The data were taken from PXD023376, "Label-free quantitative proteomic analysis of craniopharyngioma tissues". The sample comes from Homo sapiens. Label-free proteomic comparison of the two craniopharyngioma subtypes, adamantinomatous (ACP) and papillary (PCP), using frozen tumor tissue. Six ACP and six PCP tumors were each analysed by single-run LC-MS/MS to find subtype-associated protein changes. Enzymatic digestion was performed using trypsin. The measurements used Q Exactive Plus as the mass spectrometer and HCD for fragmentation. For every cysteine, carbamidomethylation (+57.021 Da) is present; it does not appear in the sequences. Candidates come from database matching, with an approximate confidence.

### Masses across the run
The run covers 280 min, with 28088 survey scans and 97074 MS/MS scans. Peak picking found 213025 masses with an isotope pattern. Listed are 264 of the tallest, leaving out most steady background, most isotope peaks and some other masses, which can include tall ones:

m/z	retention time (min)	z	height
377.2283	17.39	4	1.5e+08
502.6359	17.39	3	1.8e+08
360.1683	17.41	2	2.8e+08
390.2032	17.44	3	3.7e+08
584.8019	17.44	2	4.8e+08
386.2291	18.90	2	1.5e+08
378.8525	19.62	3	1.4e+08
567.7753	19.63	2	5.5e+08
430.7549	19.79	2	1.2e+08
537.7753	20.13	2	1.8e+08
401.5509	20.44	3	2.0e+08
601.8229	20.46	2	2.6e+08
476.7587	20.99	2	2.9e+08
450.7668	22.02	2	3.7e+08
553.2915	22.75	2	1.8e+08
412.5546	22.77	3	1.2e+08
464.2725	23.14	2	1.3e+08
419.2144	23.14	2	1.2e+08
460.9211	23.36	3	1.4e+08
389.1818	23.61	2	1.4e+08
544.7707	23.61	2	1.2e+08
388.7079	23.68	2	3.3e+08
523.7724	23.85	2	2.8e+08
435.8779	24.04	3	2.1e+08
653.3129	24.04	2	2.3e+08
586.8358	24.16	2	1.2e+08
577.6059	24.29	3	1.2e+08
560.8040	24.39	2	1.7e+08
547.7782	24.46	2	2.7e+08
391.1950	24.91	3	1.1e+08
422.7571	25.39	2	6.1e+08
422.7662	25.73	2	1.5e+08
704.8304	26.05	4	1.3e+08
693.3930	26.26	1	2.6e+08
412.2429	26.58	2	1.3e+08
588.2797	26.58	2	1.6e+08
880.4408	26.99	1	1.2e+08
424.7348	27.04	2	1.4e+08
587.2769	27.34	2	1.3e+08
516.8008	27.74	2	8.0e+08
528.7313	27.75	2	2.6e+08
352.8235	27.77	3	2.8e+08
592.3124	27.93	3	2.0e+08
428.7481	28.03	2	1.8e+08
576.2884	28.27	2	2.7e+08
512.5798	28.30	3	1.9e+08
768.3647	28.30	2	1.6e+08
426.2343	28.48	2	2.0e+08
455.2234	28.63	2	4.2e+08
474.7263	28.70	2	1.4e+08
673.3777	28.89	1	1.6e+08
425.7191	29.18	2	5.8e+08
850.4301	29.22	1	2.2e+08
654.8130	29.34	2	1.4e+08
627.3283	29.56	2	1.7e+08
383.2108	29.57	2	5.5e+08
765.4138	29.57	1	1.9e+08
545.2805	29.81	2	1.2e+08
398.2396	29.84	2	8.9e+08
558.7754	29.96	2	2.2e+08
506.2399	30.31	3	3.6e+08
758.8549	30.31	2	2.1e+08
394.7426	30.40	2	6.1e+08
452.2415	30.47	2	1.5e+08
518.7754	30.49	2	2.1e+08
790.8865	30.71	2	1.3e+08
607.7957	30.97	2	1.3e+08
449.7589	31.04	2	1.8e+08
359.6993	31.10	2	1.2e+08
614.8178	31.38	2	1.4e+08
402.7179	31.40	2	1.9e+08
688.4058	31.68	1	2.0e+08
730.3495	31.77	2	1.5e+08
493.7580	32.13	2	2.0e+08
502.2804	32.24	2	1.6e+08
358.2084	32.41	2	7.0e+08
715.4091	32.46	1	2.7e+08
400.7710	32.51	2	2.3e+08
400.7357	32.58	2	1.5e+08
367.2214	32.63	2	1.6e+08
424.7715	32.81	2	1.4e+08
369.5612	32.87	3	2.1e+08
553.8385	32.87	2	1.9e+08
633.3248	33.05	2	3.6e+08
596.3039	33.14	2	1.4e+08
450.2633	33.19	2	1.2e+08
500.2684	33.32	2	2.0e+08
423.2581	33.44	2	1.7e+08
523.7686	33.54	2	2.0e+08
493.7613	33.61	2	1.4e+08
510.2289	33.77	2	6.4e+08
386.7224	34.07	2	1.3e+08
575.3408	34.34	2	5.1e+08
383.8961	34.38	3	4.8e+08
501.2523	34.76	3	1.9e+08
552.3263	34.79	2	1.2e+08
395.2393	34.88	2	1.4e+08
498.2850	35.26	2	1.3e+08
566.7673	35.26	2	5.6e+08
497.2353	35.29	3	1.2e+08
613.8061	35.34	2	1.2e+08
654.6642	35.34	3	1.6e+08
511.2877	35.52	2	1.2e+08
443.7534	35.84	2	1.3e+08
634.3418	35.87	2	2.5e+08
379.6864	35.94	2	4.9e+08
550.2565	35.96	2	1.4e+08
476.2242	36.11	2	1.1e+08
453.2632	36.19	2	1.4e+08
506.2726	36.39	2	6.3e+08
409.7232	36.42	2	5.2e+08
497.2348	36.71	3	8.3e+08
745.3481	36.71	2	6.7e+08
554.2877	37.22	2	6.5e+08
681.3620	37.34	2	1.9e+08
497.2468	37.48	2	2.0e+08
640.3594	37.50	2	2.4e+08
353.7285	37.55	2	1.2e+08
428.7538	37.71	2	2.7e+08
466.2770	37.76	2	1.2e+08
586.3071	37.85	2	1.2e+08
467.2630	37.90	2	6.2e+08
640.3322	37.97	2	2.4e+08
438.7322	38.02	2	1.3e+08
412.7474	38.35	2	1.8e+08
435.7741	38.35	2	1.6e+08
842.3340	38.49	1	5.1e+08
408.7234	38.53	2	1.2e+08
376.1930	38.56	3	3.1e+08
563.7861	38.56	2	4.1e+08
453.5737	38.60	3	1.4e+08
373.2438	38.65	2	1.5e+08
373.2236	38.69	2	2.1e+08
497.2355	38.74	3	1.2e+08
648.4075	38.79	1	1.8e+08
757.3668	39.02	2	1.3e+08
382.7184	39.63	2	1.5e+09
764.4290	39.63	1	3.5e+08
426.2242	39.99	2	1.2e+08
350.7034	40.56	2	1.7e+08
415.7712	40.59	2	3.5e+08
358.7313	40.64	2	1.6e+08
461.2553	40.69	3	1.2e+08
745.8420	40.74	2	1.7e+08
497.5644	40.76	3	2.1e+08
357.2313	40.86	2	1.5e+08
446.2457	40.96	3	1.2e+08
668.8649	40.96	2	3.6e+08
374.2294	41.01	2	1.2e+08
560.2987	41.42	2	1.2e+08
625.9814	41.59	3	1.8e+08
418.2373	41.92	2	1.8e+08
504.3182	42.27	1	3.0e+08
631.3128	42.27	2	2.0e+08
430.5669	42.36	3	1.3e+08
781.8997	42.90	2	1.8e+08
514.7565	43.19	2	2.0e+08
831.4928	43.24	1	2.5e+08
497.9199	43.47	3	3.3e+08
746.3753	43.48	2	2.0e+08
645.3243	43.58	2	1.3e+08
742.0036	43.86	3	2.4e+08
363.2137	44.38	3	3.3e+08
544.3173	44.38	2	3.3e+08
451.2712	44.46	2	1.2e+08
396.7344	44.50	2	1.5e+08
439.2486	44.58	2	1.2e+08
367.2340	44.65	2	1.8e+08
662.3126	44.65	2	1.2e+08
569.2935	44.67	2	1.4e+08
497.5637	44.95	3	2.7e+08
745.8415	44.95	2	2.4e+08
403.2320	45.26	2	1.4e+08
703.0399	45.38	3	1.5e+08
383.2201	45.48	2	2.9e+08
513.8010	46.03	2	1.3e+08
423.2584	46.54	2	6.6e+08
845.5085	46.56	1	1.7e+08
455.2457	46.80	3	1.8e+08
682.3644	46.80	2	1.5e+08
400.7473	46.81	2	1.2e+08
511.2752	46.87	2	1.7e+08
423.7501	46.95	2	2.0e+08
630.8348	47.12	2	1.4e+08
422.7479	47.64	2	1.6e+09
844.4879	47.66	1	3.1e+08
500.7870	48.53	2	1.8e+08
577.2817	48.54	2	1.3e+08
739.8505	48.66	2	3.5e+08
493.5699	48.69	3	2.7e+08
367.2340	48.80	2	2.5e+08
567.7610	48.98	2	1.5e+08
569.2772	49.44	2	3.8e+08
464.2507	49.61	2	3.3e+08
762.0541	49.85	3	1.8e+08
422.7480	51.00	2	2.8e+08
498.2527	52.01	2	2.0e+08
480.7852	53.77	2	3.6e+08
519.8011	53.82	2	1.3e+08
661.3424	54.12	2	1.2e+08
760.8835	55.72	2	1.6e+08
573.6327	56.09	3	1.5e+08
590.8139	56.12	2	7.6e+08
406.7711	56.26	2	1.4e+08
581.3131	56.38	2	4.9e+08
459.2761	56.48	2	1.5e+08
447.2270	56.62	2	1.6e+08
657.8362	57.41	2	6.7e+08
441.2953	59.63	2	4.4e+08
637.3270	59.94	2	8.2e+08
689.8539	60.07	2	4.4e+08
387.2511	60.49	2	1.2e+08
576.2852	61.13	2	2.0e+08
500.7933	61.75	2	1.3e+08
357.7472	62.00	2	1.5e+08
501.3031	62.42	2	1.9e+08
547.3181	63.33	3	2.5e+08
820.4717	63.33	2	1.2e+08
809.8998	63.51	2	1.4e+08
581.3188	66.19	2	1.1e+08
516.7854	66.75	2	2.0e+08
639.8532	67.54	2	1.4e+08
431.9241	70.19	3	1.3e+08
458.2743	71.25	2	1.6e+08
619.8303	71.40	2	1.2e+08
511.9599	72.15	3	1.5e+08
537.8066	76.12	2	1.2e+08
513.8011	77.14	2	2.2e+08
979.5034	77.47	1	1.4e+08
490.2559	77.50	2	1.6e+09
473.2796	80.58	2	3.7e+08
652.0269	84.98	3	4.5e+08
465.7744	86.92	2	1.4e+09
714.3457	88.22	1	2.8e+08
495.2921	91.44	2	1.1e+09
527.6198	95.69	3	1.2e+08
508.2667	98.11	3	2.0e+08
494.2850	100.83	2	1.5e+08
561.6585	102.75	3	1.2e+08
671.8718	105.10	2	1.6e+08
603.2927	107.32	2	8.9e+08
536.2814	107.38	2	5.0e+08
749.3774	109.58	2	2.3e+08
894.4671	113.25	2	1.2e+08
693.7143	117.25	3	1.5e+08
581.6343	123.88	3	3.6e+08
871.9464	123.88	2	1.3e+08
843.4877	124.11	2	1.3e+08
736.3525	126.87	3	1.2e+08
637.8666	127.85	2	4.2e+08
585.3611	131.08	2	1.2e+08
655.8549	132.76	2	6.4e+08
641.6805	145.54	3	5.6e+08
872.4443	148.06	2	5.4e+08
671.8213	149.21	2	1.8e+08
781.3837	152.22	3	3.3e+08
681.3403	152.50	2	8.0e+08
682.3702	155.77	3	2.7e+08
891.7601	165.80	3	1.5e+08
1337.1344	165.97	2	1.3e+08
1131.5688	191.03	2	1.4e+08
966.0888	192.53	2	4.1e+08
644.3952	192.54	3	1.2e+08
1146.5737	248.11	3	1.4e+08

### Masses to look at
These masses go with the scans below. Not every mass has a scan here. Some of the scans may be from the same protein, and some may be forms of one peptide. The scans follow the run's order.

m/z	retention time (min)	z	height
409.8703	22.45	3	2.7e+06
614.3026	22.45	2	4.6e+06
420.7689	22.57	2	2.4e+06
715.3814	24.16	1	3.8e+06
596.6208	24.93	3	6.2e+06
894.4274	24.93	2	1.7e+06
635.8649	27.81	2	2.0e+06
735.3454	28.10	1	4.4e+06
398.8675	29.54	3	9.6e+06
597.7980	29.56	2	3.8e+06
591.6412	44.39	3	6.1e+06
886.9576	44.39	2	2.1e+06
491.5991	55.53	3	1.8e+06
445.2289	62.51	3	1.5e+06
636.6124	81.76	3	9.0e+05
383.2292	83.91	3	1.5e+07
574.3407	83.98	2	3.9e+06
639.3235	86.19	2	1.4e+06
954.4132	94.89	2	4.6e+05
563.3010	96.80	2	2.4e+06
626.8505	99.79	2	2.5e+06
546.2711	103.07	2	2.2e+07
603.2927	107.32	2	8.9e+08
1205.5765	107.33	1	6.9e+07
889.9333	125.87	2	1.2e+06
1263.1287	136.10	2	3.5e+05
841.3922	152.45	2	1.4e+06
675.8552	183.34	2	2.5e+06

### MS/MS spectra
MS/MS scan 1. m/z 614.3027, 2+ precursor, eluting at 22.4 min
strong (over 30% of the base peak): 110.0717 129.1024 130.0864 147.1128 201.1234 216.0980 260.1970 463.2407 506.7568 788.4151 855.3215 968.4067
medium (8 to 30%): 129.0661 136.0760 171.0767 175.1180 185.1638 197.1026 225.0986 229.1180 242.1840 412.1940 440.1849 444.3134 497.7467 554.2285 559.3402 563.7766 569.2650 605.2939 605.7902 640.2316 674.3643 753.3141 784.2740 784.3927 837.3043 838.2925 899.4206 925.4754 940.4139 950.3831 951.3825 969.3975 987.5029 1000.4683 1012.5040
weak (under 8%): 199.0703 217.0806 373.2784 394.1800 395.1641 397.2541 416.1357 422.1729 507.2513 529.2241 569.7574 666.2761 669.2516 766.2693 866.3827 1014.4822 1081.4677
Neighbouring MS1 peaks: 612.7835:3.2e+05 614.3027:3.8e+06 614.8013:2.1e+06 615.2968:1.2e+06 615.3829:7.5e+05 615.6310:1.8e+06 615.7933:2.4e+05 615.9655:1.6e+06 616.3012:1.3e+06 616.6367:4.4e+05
Best hit: TNSHNDDALLK
Chance of being right: 0.99
From: Somatotropin (GH1, P01241)
Fragment annotation: 147.1128 y1 | 129.1024 y1-H2O | 260.1970 y2 | 855.3215 b8 | 130.0864 y1-NH3 | 968.4067 b9 | 506.7568 y9²⁺ | 788.4151 y7 | 463.2407 y8²⁺ | 110.0717 imm H | 216.0980 b2 | 1012.5040 y9 | 925.4754 y8 | 605.7902 p-NH3²⁺ | 444.3134 y4 | 784.2740 b7 | 838.2925 b8-NH3 | 563.7766 y10²⁺ | 951.3825 b9-NH3 | 225.0986 SH internal | 412.1940 a4 | 940.4139 a9 | 950.3831 b9-H2O | 440.1849 b4 | 554.2285 b5 | 242.1840 y2-H2O | 605.2939 p-H2O²⁺ | 837.3043 b8-H2O | 497.7467 y9-H2O²⁺ | 674.3643 y6 | 197.1026 SH-CO internal | 559.3402 y5 | 669.2516 b6 | 199.0703 b2-NH3 | 373.2784 y3 | 422.1729 b4-H2O | 766.2693 b7-H2O

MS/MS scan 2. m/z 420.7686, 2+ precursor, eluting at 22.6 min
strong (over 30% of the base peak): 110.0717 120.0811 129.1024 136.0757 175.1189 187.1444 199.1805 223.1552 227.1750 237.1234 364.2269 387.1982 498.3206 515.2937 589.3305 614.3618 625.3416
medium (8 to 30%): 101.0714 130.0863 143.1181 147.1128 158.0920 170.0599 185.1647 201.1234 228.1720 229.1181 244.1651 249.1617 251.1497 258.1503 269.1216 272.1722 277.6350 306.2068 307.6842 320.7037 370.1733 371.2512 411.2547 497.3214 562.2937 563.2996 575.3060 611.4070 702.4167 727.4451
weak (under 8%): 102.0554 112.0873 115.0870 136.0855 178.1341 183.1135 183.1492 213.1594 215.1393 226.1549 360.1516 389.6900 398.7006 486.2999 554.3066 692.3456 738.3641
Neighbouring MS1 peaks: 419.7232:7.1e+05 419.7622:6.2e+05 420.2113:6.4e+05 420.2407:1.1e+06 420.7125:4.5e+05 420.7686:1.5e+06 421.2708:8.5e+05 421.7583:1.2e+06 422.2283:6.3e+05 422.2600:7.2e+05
Best hit: ILVKPDR
Chance of being right: 0.75
Other candidates: anything else, 0.25
From: Large ribosomal subunit protein uL11m (MRPL11, Q9Y3B7), if the peptide is right
Fragment annotation: 614.3618 y5 | 175.1189 y1 | 387.1982 y3 | 199.1805 a2 | 515.2937 y4 | 227.1750 b2 | 364.2269 y6²⁺ | 727.4451 y6 | 258.1503 y4²⁺ | 307.6842 y5²⁺ | 158.0920 y1-NH3 | 370.1733 y3-NH3 | 112.0873 imm R-NH3

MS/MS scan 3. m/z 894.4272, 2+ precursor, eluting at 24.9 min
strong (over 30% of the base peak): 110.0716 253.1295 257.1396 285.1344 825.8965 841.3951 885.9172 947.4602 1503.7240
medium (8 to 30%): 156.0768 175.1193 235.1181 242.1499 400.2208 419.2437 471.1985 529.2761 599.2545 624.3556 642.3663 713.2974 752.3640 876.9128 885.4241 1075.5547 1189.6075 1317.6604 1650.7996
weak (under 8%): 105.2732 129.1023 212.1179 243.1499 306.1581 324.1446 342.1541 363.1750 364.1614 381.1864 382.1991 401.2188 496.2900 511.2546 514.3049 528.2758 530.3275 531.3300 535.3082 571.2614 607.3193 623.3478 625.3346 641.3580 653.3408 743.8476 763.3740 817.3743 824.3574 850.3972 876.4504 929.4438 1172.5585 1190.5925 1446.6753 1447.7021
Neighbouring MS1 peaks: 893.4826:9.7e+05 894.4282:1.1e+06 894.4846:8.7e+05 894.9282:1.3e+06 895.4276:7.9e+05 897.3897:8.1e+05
Best hit: HFGEQNKPSSQEIMR
Chance of being right: 0.99
From: Pituitary-specific positive transcription factor 1 (POU1F1, P28069)
Fragment annotation: 947.4602 y8 | 285.1344 b2 | 110.0716 imm H | 825.8965 y14²⁺ | 1503.7240 y13 | 257.1396 a2 | 841.3951 b7 | 885.9172 p-NH3²⁺ | 885.4241 p-H2O²⁺ | 752.3640 y13²⁺ | 175.1193 y1 | 1189.6075 y10 | 1075.5547 y9 | 471.1985 b4 | 1317.6604 y11 | 1650.7996 y14 | 400.2208 KPSS internal | 419.2437 y3 | 599.2545 b5 | 713.2974 b6 | 529.2761 y9-H2O²⁺ | 1446.6753 y12 | 850.3972 y7 | 324.1446 b3-H2O | 824.3574 b7-NH3 | 817.3743 y14-NH3²⁺ | 1172.5585 y10-NH3 | 763.3740 y6 | 306.1581 y2 | 571.2614 a5 | 929.4438 y8-H2O | 342.1541 b3 | 743.8476 y13-NH3²⁺

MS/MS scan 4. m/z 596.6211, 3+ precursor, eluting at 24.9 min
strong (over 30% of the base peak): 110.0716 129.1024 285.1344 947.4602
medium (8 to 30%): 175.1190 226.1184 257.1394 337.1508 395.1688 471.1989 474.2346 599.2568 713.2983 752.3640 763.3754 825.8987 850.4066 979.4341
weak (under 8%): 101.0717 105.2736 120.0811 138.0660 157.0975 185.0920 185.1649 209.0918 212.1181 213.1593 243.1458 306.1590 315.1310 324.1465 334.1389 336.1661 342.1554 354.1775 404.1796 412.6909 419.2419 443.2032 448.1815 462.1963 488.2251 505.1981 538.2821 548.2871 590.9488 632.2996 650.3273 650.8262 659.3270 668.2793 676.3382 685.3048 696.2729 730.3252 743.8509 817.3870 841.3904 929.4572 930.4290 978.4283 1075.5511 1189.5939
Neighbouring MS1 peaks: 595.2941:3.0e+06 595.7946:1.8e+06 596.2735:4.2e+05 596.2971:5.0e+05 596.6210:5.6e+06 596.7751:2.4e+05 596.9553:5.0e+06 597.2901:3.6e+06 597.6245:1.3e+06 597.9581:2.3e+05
The same neutral mass as scan 3, in a different charge state and at about the same time. The peaks in common include scan 3's y3, y6, y7, y8, y9, y10, y13²⁺ and y14²⁺.
Best hit: HFGEQNKPSSQEIMR
Chance of being right: 0.99
From: Pituitary-specific positive transcription factor 1 (POU1F1, P28069)
Fragment annotation: 947.4602 y8 | 110.0716 imm H | 285.1344 b2 | 257.1394 a2 | 850.4066 y7 | 474.2346 y8²⁺ | 763.3754 y6 | 471.1989 b4 | 599.2568 b5 | 752.3640 y13²⁺ | 825.8987 y14²⁺ | 175.1190 y1 | 713.2983 b6 | 590.9488 p-NH3³⁺ | 841.3904 b7 | 419.2419 y3 | 243.1458 NK internal | 929.4572 y8-H2O | 324.1465 b3-H2O | 817.3870 y14-NH3²⁺ | 548.2871 y4 | 676.3382 y5 | 696.2729 b6-NH3 | 743.8509 y13-NH3²⁺ | 120.0811 imm F | 930.4290 y8-NH3 | 157.0975 PS-CO internal | 101.0717 imm Q | 650.8262 y11-NH3²⁺ | 315.1310 GEQ internal | 1075.5511 y9 | 462.1963 FGEQ internal | 306.1590 y2 | 342.1554 b3 | 185.0920 PS internal | 443.2032 a4 | 1189.5939 y10 | 685.3048 b12²⁺ | 659.3270 y11²⁺ | 538.2821 y9²⁺ | 412.6909 b7-NH3²⁺ | 650.3273 y11-H2O²⁺ | 334.1389 FGE internal

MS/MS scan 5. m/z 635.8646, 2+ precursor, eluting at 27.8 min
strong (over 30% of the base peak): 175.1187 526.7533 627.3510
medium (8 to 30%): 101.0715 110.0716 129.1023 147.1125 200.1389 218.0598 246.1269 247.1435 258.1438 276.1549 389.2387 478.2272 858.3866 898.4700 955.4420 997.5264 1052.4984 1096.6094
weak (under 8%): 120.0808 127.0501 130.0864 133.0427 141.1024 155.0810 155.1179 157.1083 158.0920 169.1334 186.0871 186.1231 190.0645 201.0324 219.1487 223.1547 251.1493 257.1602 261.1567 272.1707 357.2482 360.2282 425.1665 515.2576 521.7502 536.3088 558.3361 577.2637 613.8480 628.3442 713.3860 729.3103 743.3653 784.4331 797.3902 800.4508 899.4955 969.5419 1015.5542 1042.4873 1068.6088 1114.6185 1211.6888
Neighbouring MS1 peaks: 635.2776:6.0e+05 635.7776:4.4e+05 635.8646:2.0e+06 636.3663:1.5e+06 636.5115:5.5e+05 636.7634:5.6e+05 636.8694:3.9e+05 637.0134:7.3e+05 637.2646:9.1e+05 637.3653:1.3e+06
Best hit: RVLNTEANVVR
Chance of being right: 0.99
From: Sulfhydryl oxidase 1 (QSOX1, O00391)
Fragment annotation: 627.3510 p-NH3²⁺ | 175.1187 y1 | 997.5264 b9 | 1096.6094 b10 | 898.4700 b8 | 713.3860 b6 | 558.3361 y5 | 1015.5542 y9 | 1068.6088 a10 | 1114.6185 y10 | 157.1083 y1-H2O | 257.1602 y2-NH3 | 158.0920 y1-NH3 | 969.5419 a9 | 784.4331 b7

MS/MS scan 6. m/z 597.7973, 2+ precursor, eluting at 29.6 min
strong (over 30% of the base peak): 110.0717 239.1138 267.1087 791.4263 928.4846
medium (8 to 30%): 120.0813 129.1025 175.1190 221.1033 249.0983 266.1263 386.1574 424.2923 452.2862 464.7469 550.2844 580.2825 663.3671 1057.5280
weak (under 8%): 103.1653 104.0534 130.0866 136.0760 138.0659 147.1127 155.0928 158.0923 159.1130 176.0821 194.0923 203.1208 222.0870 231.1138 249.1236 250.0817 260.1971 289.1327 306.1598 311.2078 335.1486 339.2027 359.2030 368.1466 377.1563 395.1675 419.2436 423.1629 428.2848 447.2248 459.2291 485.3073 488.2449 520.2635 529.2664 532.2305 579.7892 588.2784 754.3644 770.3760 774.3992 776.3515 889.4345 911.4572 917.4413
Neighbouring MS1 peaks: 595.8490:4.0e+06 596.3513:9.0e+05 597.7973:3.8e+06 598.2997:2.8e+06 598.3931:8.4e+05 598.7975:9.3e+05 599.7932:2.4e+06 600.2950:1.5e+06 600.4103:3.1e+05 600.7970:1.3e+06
Best hit: HEHQLMLMR
Chance of being right: 0.99
From: Paraspeckle component 1 (PSPC1, Q8WXF1)
Fragment annotation: 110.0717 imm H | 928.4846 y7 | 267.1087 b2 | 791.4263 y6 | 239.1138 a2 | 249.0983 b2-H2O | 1057.5280 y8 | 175.1190 y1 | 663.3671 y5 | 386.1574 b3-H2O | 464.7469 y7²⁺ | 550.2844 y4 | 266.1263 HQ internal | 520.2635 y8-H2O²⁺ | 774.3992 y6-NH3 | 306.1598 y2 | 104.0534 imm M | 911.4572 y7-NH3 | 419.2436 y3 | 395.1675 EHQ internal | 889.4345 b7 | 289.1327 y2-NH3 | 158.0923 y1-NH3 | 529.2664 y8²⁺ | 532.2305 b4 | 377.1563 EHQ-H2O internal | 776.3515 b6

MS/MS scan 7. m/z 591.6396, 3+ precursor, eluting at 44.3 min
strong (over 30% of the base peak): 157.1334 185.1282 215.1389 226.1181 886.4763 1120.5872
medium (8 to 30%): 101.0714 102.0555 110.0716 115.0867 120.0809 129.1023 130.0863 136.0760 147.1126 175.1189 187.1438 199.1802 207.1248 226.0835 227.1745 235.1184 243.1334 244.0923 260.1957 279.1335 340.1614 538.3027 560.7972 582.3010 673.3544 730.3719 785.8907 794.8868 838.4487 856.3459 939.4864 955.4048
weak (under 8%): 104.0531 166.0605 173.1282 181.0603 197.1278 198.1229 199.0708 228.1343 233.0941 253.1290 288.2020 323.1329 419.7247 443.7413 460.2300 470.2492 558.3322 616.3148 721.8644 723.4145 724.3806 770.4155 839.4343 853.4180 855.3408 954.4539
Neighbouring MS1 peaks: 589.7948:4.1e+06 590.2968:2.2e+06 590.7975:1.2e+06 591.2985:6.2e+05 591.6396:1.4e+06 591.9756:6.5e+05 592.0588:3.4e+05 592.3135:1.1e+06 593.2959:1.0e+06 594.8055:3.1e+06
Best hit: ALENPQPHPGWQGTLK
Chance of being right: 0.90
From: Bile salt-activated lipase (CEL, P19835)
Fragment annotation: 157.1334 a2 | 886.4763 y8 | 185.1282 b2 | 226.1181 PQ internal | 1120.5872 y10 | 215.1389 TL internal | 129.1023 y1-H2O | 673.3544 y12²⁺ | 235.1184 PH internal | 147.1126 y1 | 560.7972 y10²⁺ | 243.1334 LE internal | 187.1438 TL-CO internal | 102.0555 imm E | 226.0835 EN-H2O internal | 130.0863 y1-NH3 | 101.0714 imm Q | 110.0716 imm H | 340.1614 NPQ internal | 785.8907 y14-H2O²⁺ | 244.0923 EN internal | 207.1248 PH-CO internal | 260.1957 y2 | 730.3719 y13²⁺ | 197.1278 TL-H2O internal | 443.7413 y8²⁺ | 721.8644 y13-NH3²⁺ | 460.2300 PQPH internal | 616.3148 y11-NH3²⁺ | 198.1229 PQ-CO internal

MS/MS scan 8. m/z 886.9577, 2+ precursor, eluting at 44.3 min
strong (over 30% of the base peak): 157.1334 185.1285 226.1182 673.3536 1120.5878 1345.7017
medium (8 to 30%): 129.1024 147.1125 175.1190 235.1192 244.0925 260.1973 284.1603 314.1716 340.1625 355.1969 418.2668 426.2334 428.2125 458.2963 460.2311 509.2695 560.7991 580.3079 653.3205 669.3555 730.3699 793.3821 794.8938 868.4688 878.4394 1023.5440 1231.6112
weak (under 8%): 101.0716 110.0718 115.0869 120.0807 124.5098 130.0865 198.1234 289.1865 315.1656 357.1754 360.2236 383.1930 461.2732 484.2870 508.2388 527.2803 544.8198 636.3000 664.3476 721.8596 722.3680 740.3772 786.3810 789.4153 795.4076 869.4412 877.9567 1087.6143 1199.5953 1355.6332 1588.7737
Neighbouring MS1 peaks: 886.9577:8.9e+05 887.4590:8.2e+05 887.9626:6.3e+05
Same neutral mass as scan 7, in a different charge state and at about the same time. The peaks in common include that scan's b2, y1, y2, y10, y10²⁺, y12²⁺ and y13²⁺.
Best hit: ALENPQPHPGWQGTLK
Chance of being right: 0.99
From: Bile salt-activated lipase (CEL, P19835)
Fragment annotation: 1120.5878 y10 | 157.1334 a2 | 673.3536 y12²⁺ | 185.1285 b2 | 1345.7017 y12 | 226.1182 PQ internal | 147.1125 y1 | 730.3699 y13²⁺ | 314.1716 b3 | 560.7991 y10²⁺ | 260.1973 y2 | 878.4394 p-NH3²⁺ | 794.8938 y14²⁺ | 428.2125 b4 | 244.0925 EN internal | 340.1625 NPQ internal | 129.1024 y1-H2O | 868.4688 y8-H2O | 235.1192 PH internal | 418.2668 y4 | 460.2311 PQPH internal | 1231.6112 y11-NH3 | 653.3205 b6 | 1023.5440 y9 | 1355.6332 b12 | 101.0716 imm Q | 130.0865 y1-NH3 | 664.3476 y12-H2O²⁺ | 722.3680 y13-NH3²⁺+i | 869.4412 b8-H2O | 789.4153 y7 | 1588.7737 y14 | 636.3000 b6-NH3 | 198.1234 PQ-CO internal | 110.0718 imm H | 508.2388 b5-NH3 | 721.8596 y13-NH3²⁺ | 786.3810 y14-NH3²⁺ | 877.9567 p-H2O²⁺ | 357.1754 LEN internal

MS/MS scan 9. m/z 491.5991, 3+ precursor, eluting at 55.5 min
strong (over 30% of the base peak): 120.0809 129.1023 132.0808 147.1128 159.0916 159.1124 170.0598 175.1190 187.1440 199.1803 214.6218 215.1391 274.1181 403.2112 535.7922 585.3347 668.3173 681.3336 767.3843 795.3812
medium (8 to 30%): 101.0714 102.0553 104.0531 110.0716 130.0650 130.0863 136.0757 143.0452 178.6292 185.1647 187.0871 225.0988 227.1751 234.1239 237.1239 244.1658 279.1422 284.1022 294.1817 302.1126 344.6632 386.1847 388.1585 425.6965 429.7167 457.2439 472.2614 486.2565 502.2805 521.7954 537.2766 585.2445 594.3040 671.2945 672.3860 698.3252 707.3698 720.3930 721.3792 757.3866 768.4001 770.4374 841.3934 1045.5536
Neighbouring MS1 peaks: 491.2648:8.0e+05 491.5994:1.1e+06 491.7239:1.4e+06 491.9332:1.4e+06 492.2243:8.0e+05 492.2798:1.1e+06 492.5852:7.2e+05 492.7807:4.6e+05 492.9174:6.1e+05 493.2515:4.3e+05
Best hit: RRDEMLGLVPMR
Chance of being right: 0.99
From: DNA repair protein RAD50 (RAD50, Q92878)
Fragment annotation: 175.1190 y1 | 214.6218 b3²⁺ | 403.2112 y3 | 535.7922 b9²⁺ | 672.3860 y6 | 279.1422 b4²⁺ | 486.2565 b8²⁺ | 104.0531 imm M | 429.7167 b7²⁺ | 102.0553 imm E | 386.1847 y3-NH3 | 671.2945 b5-NH3 | 1045.5536 y9 | 841.3934 b7-NH3 | 502.2805 y4 | 344.6632 b5²⁺

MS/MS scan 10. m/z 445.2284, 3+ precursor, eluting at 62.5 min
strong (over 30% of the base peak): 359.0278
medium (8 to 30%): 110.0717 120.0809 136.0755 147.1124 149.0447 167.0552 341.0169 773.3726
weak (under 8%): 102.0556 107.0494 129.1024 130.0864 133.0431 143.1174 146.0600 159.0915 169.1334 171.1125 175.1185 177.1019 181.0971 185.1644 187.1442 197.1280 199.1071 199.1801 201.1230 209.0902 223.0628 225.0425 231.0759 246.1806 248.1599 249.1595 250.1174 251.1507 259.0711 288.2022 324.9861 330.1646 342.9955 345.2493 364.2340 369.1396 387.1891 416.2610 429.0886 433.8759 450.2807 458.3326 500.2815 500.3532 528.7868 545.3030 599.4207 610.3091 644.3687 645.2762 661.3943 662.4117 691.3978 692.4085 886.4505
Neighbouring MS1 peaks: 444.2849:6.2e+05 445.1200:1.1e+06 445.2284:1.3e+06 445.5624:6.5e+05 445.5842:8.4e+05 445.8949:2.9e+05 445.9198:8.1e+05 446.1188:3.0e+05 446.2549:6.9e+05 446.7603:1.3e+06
Best hit: NYGLLYCFRK
Chance of being right: 0.99
From: Somatotropin (GH1, P01241) (or a close relative)
Fragment annotation: 136.0755 imm Y | 147.1124 y1 | 120.0809 imm F | 773.3726 y5 | 610.3091 y4 | 129.1024 y1-H2O | 130.0864 y1-NH3 | 250.1174 a2 | 387.1891 y5²⁺ | 886.4505 y6 | 528.7868 y8²⁺ | 133.0431 imm C(cam) | 500.2815 y7²⁺ | 450.2807 y3

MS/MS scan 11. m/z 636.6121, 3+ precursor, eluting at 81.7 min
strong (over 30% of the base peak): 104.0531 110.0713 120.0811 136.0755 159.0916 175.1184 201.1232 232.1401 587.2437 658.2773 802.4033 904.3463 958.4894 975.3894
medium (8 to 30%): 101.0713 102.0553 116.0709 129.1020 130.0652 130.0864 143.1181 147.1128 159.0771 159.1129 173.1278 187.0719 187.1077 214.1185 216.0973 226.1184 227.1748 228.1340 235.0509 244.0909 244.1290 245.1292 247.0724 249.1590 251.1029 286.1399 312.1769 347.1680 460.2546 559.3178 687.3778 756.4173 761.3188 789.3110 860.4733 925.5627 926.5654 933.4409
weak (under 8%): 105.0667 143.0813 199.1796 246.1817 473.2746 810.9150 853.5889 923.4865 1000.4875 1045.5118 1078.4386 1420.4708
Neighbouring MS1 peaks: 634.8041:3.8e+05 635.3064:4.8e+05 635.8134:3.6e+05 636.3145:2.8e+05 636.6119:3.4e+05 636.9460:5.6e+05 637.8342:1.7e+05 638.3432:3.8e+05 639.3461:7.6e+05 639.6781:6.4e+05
Best hit: RDAEDAMDAMDGAVLDGR
Chance of being right: 0.99
From: Serine/arginine-rich splicing factor 2 (SRSF2, Q01130)
Fragment annotation: 802.4033 y8 | 658.2773 b6 | 104.0531 imm M | 904.3463 b8 | 232.1401 y2 | 975.3894 b9 | 175.1184 y1 | 587.2437 b5 | 933.4409 y9 | 687.3778 y7 | 460.2546 y4 | 159.0771 DA-CO internal | 559.3178 y5 | 102.0553 imm E | 187.0719 DA internal | 247.0724 MD internal | 789.3110 b7 | 286.1399 LDG internal | 347.1680 y3 | 761.3188 a7 | 228.1340 GAV internal | 244.0909 DGA internal

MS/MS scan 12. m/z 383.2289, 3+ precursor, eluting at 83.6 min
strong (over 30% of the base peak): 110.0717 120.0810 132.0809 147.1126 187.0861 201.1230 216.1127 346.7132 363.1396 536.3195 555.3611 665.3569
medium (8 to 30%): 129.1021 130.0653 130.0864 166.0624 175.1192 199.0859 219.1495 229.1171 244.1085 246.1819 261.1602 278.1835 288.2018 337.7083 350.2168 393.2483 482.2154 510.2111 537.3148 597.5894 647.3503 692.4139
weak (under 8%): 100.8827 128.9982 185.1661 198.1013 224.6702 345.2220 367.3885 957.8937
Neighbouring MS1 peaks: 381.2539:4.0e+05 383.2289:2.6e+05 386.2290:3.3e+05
Best hit: GWVIHPLGLR
Chance of being right: 0.99
From: Band 3 anion transport protein (SLC4A1, P02730)
Fragment annotation: 555.3611 y5 | 110.0717 imm H | 216.1127 a2 | 346.7132 y6²⁺ | 175.1192 y1 | 244.1085 b2 | 350.2168 VIH internal | 278.1835 y5²⁺ | 692.4139 y6 | 288.2018 y2 | 537.3148 y9-NH3²⁺ | 345.2220 y3

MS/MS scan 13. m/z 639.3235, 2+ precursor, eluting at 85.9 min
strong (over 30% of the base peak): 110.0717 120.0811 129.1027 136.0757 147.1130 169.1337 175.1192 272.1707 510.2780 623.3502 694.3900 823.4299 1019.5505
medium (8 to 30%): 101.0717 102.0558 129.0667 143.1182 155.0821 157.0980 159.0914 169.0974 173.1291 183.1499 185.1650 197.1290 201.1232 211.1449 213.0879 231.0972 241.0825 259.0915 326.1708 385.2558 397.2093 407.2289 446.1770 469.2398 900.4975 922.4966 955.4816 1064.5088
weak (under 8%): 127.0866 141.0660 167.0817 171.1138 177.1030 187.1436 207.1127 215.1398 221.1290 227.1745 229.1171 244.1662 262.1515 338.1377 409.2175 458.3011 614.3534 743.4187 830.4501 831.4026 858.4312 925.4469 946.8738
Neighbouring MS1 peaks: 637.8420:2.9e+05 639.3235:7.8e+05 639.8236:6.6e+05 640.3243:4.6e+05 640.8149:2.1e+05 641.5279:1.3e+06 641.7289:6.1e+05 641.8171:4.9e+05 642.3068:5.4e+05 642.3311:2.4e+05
Best hit: EEPVEALTFSR
Chance of being right: 0.99
From: Latent-transforming growth factor beta-binding protein 1 (LTBP1, Q14766)
Fragment annotation: 823.4299 y7 | 120.0811 imm F | 1019.5505 y9 | 510.2780 y9²⁺ | 694.3900 y6 | 175.1192 y1 | 623.3502 y5 | 922.4966 y8 | 326.1708 EPV internal | 259.0915 b2 | 397.2093 PVEA internal | 102.0558 a1 | 231.0972 a2 | 241.0825 b2-H2O | 338.1377 b3-H2O | 262.1515 y2 | 409.2175 y3

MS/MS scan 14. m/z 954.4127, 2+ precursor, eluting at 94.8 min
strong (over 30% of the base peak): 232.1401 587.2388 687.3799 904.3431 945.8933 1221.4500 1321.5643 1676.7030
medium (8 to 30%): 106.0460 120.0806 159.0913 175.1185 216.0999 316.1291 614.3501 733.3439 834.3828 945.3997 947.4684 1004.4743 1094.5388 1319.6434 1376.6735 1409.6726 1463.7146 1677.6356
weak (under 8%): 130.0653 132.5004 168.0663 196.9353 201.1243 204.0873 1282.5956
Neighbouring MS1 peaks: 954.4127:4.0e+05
The same neutral mass as scan 11, at another charge, but 13 min later. Shared peaks include scan 11's b5, b8, y1, y2 and y7.
Best hit: RDAEDAMDAMDGAVLDGR
Chance of being right: 0.90
From: Serine/arginine-rich splicing factor 2 (SRSF2, Q01130)
Fragment annotation: 232.1401 y2 | 904.3431 b8 | 687.3799 y7 | 1676.7030 b16 | 945.8933 p-NH3²⁺ | 587.2388 b5 | 1221.4500 b11 | 1321.5643 y13 | 1004.4743 y10 | 945.3997 p-H2O²⁺ | 175.1185 y1

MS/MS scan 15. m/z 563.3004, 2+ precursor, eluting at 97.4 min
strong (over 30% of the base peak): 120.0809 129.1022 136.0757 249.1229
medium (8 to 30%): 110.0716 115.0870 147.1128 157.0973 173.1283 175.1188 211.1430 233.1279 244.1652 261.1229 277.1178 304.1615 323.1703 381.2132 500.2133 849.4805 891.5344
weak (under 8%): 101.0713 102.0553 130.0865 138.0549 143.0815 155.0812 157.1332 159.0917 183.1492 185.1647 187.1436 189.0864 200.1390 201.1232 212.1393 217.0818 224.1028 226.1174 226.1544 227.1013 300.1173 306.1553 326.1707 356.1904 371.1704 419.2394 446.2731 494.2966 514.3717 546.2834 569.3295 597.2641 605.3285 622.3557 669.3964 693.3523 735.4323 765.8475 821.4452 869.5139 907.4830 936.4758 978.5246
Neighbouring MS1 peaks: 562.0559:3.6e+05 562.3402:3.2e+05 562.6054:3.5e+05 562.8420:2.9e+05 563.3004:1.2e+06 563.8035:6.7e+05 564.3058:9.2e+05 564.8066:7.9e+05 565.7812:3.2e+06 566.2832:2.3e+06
Best hit: FENLQLSFK
Chance of being right: 0.99
From: Pituitary-specific positive transcription factor 1 (POU1F1, P28069)
Fragment annotation: 120.0809 imm F | 129.1022 y1-H2O | 249.1229 a2 | 849.4805 y7 | 277.1178 b2 | 381.2132 y3 | 147.1128 y1 | 130.0865 y1-NH3 | 102.0553 imm E | 978.5246 y8 | 622.3557 y5 | 101.0713 imm Q | 494.2966 y4 | 356.1904 NLQ internal | 605.3285 y5-NH3 | 735.4323 y6

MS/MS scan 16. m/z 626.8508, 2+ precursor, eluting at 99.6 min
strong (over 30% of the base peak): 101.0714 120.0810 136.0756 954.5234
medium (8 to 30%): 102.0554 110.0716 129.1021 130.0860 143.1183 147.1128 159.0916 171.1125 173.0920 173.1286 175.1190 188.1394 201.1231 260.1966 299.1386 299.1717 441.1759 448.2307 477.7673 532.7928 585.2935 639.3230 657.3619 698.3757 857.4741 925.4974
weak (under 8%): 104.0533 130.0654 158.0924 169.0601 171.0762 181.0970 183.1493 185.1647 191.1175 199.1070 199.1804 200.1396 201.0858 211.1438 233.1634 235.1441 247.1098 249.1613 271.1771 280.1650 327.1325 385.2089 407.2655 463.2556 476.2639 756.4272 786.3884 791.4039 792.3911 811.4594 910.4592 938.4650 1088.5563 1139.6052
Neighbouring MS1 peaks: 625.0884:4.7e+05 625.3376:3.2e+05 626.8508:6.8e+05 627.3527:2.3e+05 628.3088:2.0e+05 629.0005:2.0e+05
Best hit: IGQPTVSYFLK
Chance of being right: 0.99
From: Large ribosomal subunit protein uL11m (MRPL11, Q9Y3B7)
Fragment annotation: 136.0756 imm Y | 120.0810 imm F | 101.0714 imm Q | 954.5234 y8 | 147.1128 y1 | 129.1021 y1-H2O | 171.1125 b2 | 657.3619 y5 | 477.7673 y8²⁺ | 201.1231 TV internal | 299.1717 b3 | 173.1286 TV-CO internal | 532.7928 y9-H2O²⁺ | 857.4741 y7 | 130.0860 y1-NH3 | 260.1966 y2 | 143.1183 a2 | 1139.6052 y10 | 407.2655 y3 | 199.1070 PT internal | 756.4272 y6 | 385.2089 PTVS internal | 181.0970 PT-H2O internal | 271.1771 a3

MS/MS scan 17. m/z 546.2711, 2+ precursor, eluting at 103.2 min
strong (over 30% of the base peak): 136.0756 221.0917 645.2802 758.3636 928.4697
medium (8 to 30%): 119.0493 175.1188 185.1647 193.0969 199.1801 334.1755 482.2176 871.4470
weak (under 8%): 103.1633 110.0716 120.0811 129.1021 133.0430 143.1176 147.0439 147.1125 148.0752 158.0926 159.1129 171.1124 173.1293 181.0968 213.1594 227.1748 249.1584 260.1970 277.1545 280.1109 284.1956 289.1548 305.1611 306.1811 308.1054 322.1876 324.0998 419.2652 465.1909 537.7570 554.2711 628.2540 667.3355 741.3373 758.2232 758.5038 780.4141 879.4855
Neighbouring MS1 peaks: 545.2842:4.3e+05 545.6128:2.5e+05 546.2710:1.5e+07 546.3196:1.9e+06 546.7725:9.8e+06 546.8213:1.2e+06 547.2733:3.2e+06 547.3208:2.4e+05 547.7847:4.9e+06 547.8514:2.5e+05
Best hit: YGLLYCFR
Chance of being right: 0.99
From: Somatotropin (GH1, P01241) (or a close relative)
Fragment annotation: 136.0756 imm Y | 645.2802 y4 | 758.3636 y5 | 221.0917 b2 | 928.4697 y7 | 334.1755 b3 | 482.2176 y3 | 871.4470 y6 | 175.1188 y1 | 199.1801 LL-CO internal | 193.0969 a2 | 465.1909 y3-NH3 | 322.1876 y2 | 249.1584 LY-CO internal | 143.1176 GL-CO internal | 305.1611 y2-NH3 | 120.0811 imm F | 628.2540 y4-NH3 | 537.7570 p-NH3²⁺ | 284.1956 GLL internal | 324.0998 YC internal | 227.1748 LL internal | 158.0926 y1-NH3 | 280.1109 CF-CO internal | 741.3373 y5-NH3 | 133.0430 imm C(cam) | 171.1124 GL internal | 277.1545 LY internal | 308.1054 CF internal | 306.1811 a3

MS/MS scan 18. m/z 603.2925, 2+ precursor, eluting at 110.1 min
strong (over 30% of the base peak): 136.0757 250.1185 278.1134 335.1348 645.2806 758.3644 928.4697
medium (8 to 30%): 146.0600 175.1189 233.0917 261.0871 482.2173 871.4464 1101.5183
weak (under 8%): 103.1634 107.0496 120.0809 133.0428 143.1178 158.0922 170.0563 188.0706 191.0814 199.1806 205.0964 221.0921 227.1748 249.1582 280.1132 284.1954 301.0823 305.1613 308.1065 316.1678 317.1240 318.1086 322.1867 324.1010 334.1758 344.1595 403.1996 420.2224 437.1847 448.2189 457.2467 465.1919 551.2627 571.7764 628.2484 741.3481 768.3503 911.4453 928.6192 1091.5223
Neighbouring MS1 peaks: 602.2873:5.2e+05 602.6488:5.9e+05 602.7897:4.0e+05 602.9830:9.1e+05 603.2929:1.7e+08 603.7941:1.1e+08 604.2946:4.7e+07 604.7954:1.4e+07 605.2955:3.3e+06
Relative to scan 17, the neutral mass is about 114.04 Da heavier. Shared peaks include scan 17's y1, y2, y3, y4, y5, y6 and y7. Moved by the same mass: scan 17's b2 to 335.1348 (b3 here), b3 to 448.2189 (b4 here).
Best hit: NYGLLYCFR
Chance of being right: 0.99
From: Somatotropin (GH1, P01241) (or a close relative)
Fragment annotation: 928.4697 y7 | 250.1185 a2 | 136.0757 imm Y | 758.3644 y5 | 278.1134 b2 | 645.2806 y4 | 335.1348 b3 | 871.4464 y6 | 482.2173 y3 | 261.0871 b2-NH3 | 175.1189 y1 | 465.1919 y3-NH3 | 318.1086 b3-NH3 | 305.1613 y2-NH3 | 221.0921 YG internal | 628.2484 y4-NH3 | 322.1867 y2 | 284.1954 GLL internal | 448.2189 b4 | 334.1758 YGL internal | 158.0922 y1-NH3 | 437.1847 LYC internal | 317.1240 b3-H2O | 324.1010 YC internal | 199.1806 LL-CO internal | 120.0809 imm F | 280.1132 CF-CO internal | 911.4453 y7-NH3 | 308.1065 CF internal | 420.2224 a4 | 227.1748 LL internal | 133.0428 imm C(cam)

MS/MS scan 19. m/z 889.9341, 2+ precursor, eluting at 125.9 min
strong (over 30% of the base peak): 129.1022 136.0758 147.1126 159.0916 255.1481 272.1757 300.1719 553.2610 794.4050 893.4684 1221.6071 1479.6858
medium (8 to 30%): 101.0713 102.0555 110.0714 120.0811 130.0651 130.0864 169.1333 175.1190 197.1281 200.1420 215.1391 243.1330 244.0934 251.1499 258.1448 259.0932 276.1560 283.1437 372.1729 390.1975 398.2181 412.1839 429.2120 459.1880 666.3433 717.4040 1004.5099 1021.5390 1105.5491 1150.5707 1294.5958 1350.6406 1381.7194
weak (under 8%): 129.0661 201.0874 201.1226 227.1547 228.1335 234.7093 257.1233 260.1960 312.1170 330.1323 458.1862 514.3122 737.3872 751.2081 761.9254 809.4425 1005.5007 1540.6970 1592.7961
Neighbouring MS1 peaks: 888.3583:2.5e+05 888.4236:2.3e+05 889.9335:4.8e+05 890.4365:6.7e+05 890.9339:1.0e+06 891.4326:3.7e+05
Best hit: WLEEAEQVGALYNEK
Chance of being right: 0.99
From: Pituitary-specific positive transcription factor 1 (POU1F1, P28069)
Fragment annotation: 272.1757 a2 | 794.4050 y7 | 159.0916 imm W | 300.1719 b2 | 129.1022 y1-H2O | 136.0758 imm Y | 147.1126 y1 | 553.2610 y4 | 893.4684 y8 | 1479.6858 y13 | 1221.6071 y11 | 390.1975 y3 | 666.3433 y5 | 1350.6406 y12 | 1021.5390 y9 | 1150.5707 y10 | 276.1560 y2 | 215.1391 LE-CO internal | 102.0555 imm E | 429.2120 b3 | 130.0864 y1-NH3 | 1004.5099 y9-NH3 | 372.1729 LEE internal | 243.1330 LE internal | 258.1448 y2-H2O | 259.0932 EE internal | 244.0934 NE internal | 101.0713 imm Q | 1592.7961 y14 | 228.1335 QV internal | 737.3872 y6 | 458.1862 EAEQ internal | 129.0661 GA internal | 201.0874 EA internal

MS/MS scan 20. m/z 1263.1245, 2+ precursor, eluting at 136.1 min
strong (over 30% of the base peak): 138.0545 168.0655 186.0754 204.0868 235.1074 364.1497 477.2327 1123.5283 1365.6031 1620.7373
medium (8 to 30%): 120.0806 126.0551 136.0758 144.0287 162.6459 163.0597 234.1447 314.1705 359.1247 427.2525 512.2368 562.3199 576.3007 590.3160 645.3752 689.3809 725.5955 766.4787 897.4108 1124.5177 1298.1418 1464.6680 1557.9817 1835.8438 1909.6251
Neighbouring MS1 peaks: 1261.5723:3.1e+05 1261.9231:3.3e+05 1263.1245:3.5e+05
Best hit: no peptide assigned

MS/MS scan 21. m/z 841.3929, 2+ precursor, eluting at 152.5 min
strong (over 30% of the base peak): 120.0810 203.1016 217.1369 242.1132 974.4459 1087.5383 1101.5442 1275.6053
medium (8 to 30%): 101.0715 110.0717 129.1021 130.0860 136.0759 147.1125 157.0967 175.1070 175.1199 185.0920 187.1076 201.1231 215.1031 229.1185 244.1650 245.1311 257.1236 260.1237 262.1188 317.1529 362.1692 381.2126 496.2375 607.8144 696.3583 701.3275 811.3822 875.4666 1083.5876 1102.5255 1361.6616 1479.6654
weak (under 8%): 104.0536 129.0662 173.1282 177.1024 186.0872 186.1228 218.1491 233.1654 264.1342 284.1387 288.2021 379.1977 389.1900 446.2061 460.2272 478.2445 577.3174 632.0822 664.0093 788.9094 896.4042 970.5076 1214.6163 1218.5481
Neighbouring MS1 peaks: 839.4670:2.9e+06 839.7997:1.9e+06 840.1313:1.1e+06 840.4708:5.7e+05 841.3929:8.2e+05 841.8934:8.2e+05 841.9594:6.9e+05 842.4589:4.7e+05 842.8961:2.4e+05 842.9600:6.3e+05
Best hit: TTGFGMIYDSLDYAK
Chance of being right: 0.99
From: Small ribosomal subunit protein eS24 (RPS24, P62847)
Fragment annotation: 120.0810 imm F | 974.4459 y8 | 1087.5383 y9 | 1275.6053 y11 | 242.1132 b3-H2O | 217.1369 MI-CO internal | 203.1016 b2 | 129.1021 y1-H2O | 130.0860 y1-NH3 | 136.0759 imm Y | 696.3583 y6 | 201.1231 y2-NH3 | 245.1311 MI internal | 185.0920 b2-H2O | 175.1070 a2 | 229.1185 LD internal | 496.2375 y4 | 381.2126 y3 | 262.1188 GFG internal | 811.3822 y7 | 1479.6654 y13 | 260.1237 b3 | 147.1125 y1 | 104.0536 imm M | 218.1491 y2 | 1218.5481 y10 | 446.2061 b5-H2O

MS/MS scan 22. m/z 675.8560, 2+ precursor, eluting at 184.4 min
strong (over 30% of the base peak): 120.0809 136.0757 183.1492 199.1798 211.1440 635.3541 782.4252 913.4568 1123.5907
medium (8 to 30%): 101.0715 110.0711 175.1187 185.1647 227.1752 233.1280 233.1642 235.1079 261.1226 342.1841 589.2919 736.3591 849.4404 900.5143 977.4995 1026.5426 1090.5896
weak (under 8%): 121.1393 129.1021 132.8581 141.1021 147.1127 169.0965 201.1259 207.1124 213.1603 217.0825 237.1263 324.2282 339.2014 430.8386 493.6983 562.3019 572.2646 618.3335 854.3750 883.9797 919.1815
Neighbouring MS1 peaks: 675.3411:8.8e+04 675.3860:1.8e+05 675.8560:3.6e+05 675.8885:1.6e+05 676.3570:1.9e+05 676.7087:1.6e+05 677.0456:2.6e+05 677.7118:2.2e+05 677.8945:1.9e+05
Best hit: YPLQLFPMWR
Chance of being right: 0.99
From: Metalloreductase STEAP4 (STEAP4, Q687X5)
Fragment annotation: 120.0809 imm F | 136.0757 imm Y | 849.4404 y6 | 589.2919 y4 | 175.1187 y1 | 977.4995 y7 | 1090.5896 y8 | 736.3591 y5 | 233.1280 a2 | 261.1226 b2 | 101.0715 imm Q | 572.2646 y4-NH3 | 339.2014 PLQ internal

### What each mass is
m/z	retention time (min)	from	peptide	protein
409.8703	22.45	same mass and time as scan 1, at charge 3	TNSHNDDALLK	GH1
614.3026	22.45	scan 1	TNSHNDDALLK	GH1
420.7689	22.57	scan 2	ILVKPDR (uncertain)	MRPL11, if the peptide is right
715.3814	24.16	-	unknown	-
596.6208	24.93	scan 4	HFGEQNKPSSQEIMR	POU1F1
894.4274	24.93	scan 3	HFGEQNKPSSQEIMR	POU1F1
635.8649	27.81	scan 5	RVLNTEANVVR	QSOX1
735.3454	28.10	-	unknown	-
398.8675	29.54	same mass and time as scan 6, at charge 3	HEHQLMLMR	PSPC1
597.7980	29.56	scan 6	HEHQLMLMR	PSPC1
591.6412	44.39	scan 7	ALENPQPHPGWQGTLK	CEL
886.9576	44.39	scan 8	ALENPQPHPGWQGTLK	CEL
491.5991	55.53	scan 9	RRDEMLGLVPMR	RAD50
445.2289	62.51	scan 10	NYGLLYCFRK	GH1 (or a close relative)
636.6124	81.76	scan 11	RDAEDAMDAMDGAVLDGR	SRSF2
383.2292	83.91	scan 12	GWVIHPLGLR	SLC4A1
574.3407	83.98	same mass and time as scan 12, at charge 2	GWVIHPLGLR	SLC4A1
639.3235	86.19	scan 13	EEPVEALTFSR	LTBP1
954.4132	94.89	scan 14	RDAEDAMDAMDGAVLDGR	SRSF2
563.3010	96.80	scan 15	FENLQLSFK	POU1F1
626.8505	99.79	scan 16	IGQPTVSYFLK	MRPL11
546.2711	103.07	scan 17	YGLLYCFR	GH1 (or a close relative)
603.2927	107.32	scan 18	NYGLLYCFR	GH1 (or a close relative)
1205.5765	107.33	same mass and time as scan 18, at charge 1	NYGLLYCFR	GH1 (or a close relative)
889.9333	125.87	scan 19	WLEEAEQVGALYNEK	POU1F1
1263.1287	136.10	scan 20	unknown	-
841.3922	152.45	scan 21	TTGFGMIYDSLDYAK	RPS24
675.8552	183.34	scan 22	YPLQLFPMWR	STEAP4

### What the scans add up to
- Scans 1, 10, 17 and 18: 4 peptides of Somatotropin (GH1, P01241). These scans cover residues 174-194 of its 217 residues. 3 of the peptides could also come from a close relative.
- Scans 3, 4, 15 and 19: 3 peptides of Pituitary-specific positive transcription factor 1 (POU1F1, P28069). These scans cover residues 173-181, 193-207 and 232-246 of its 291 residues.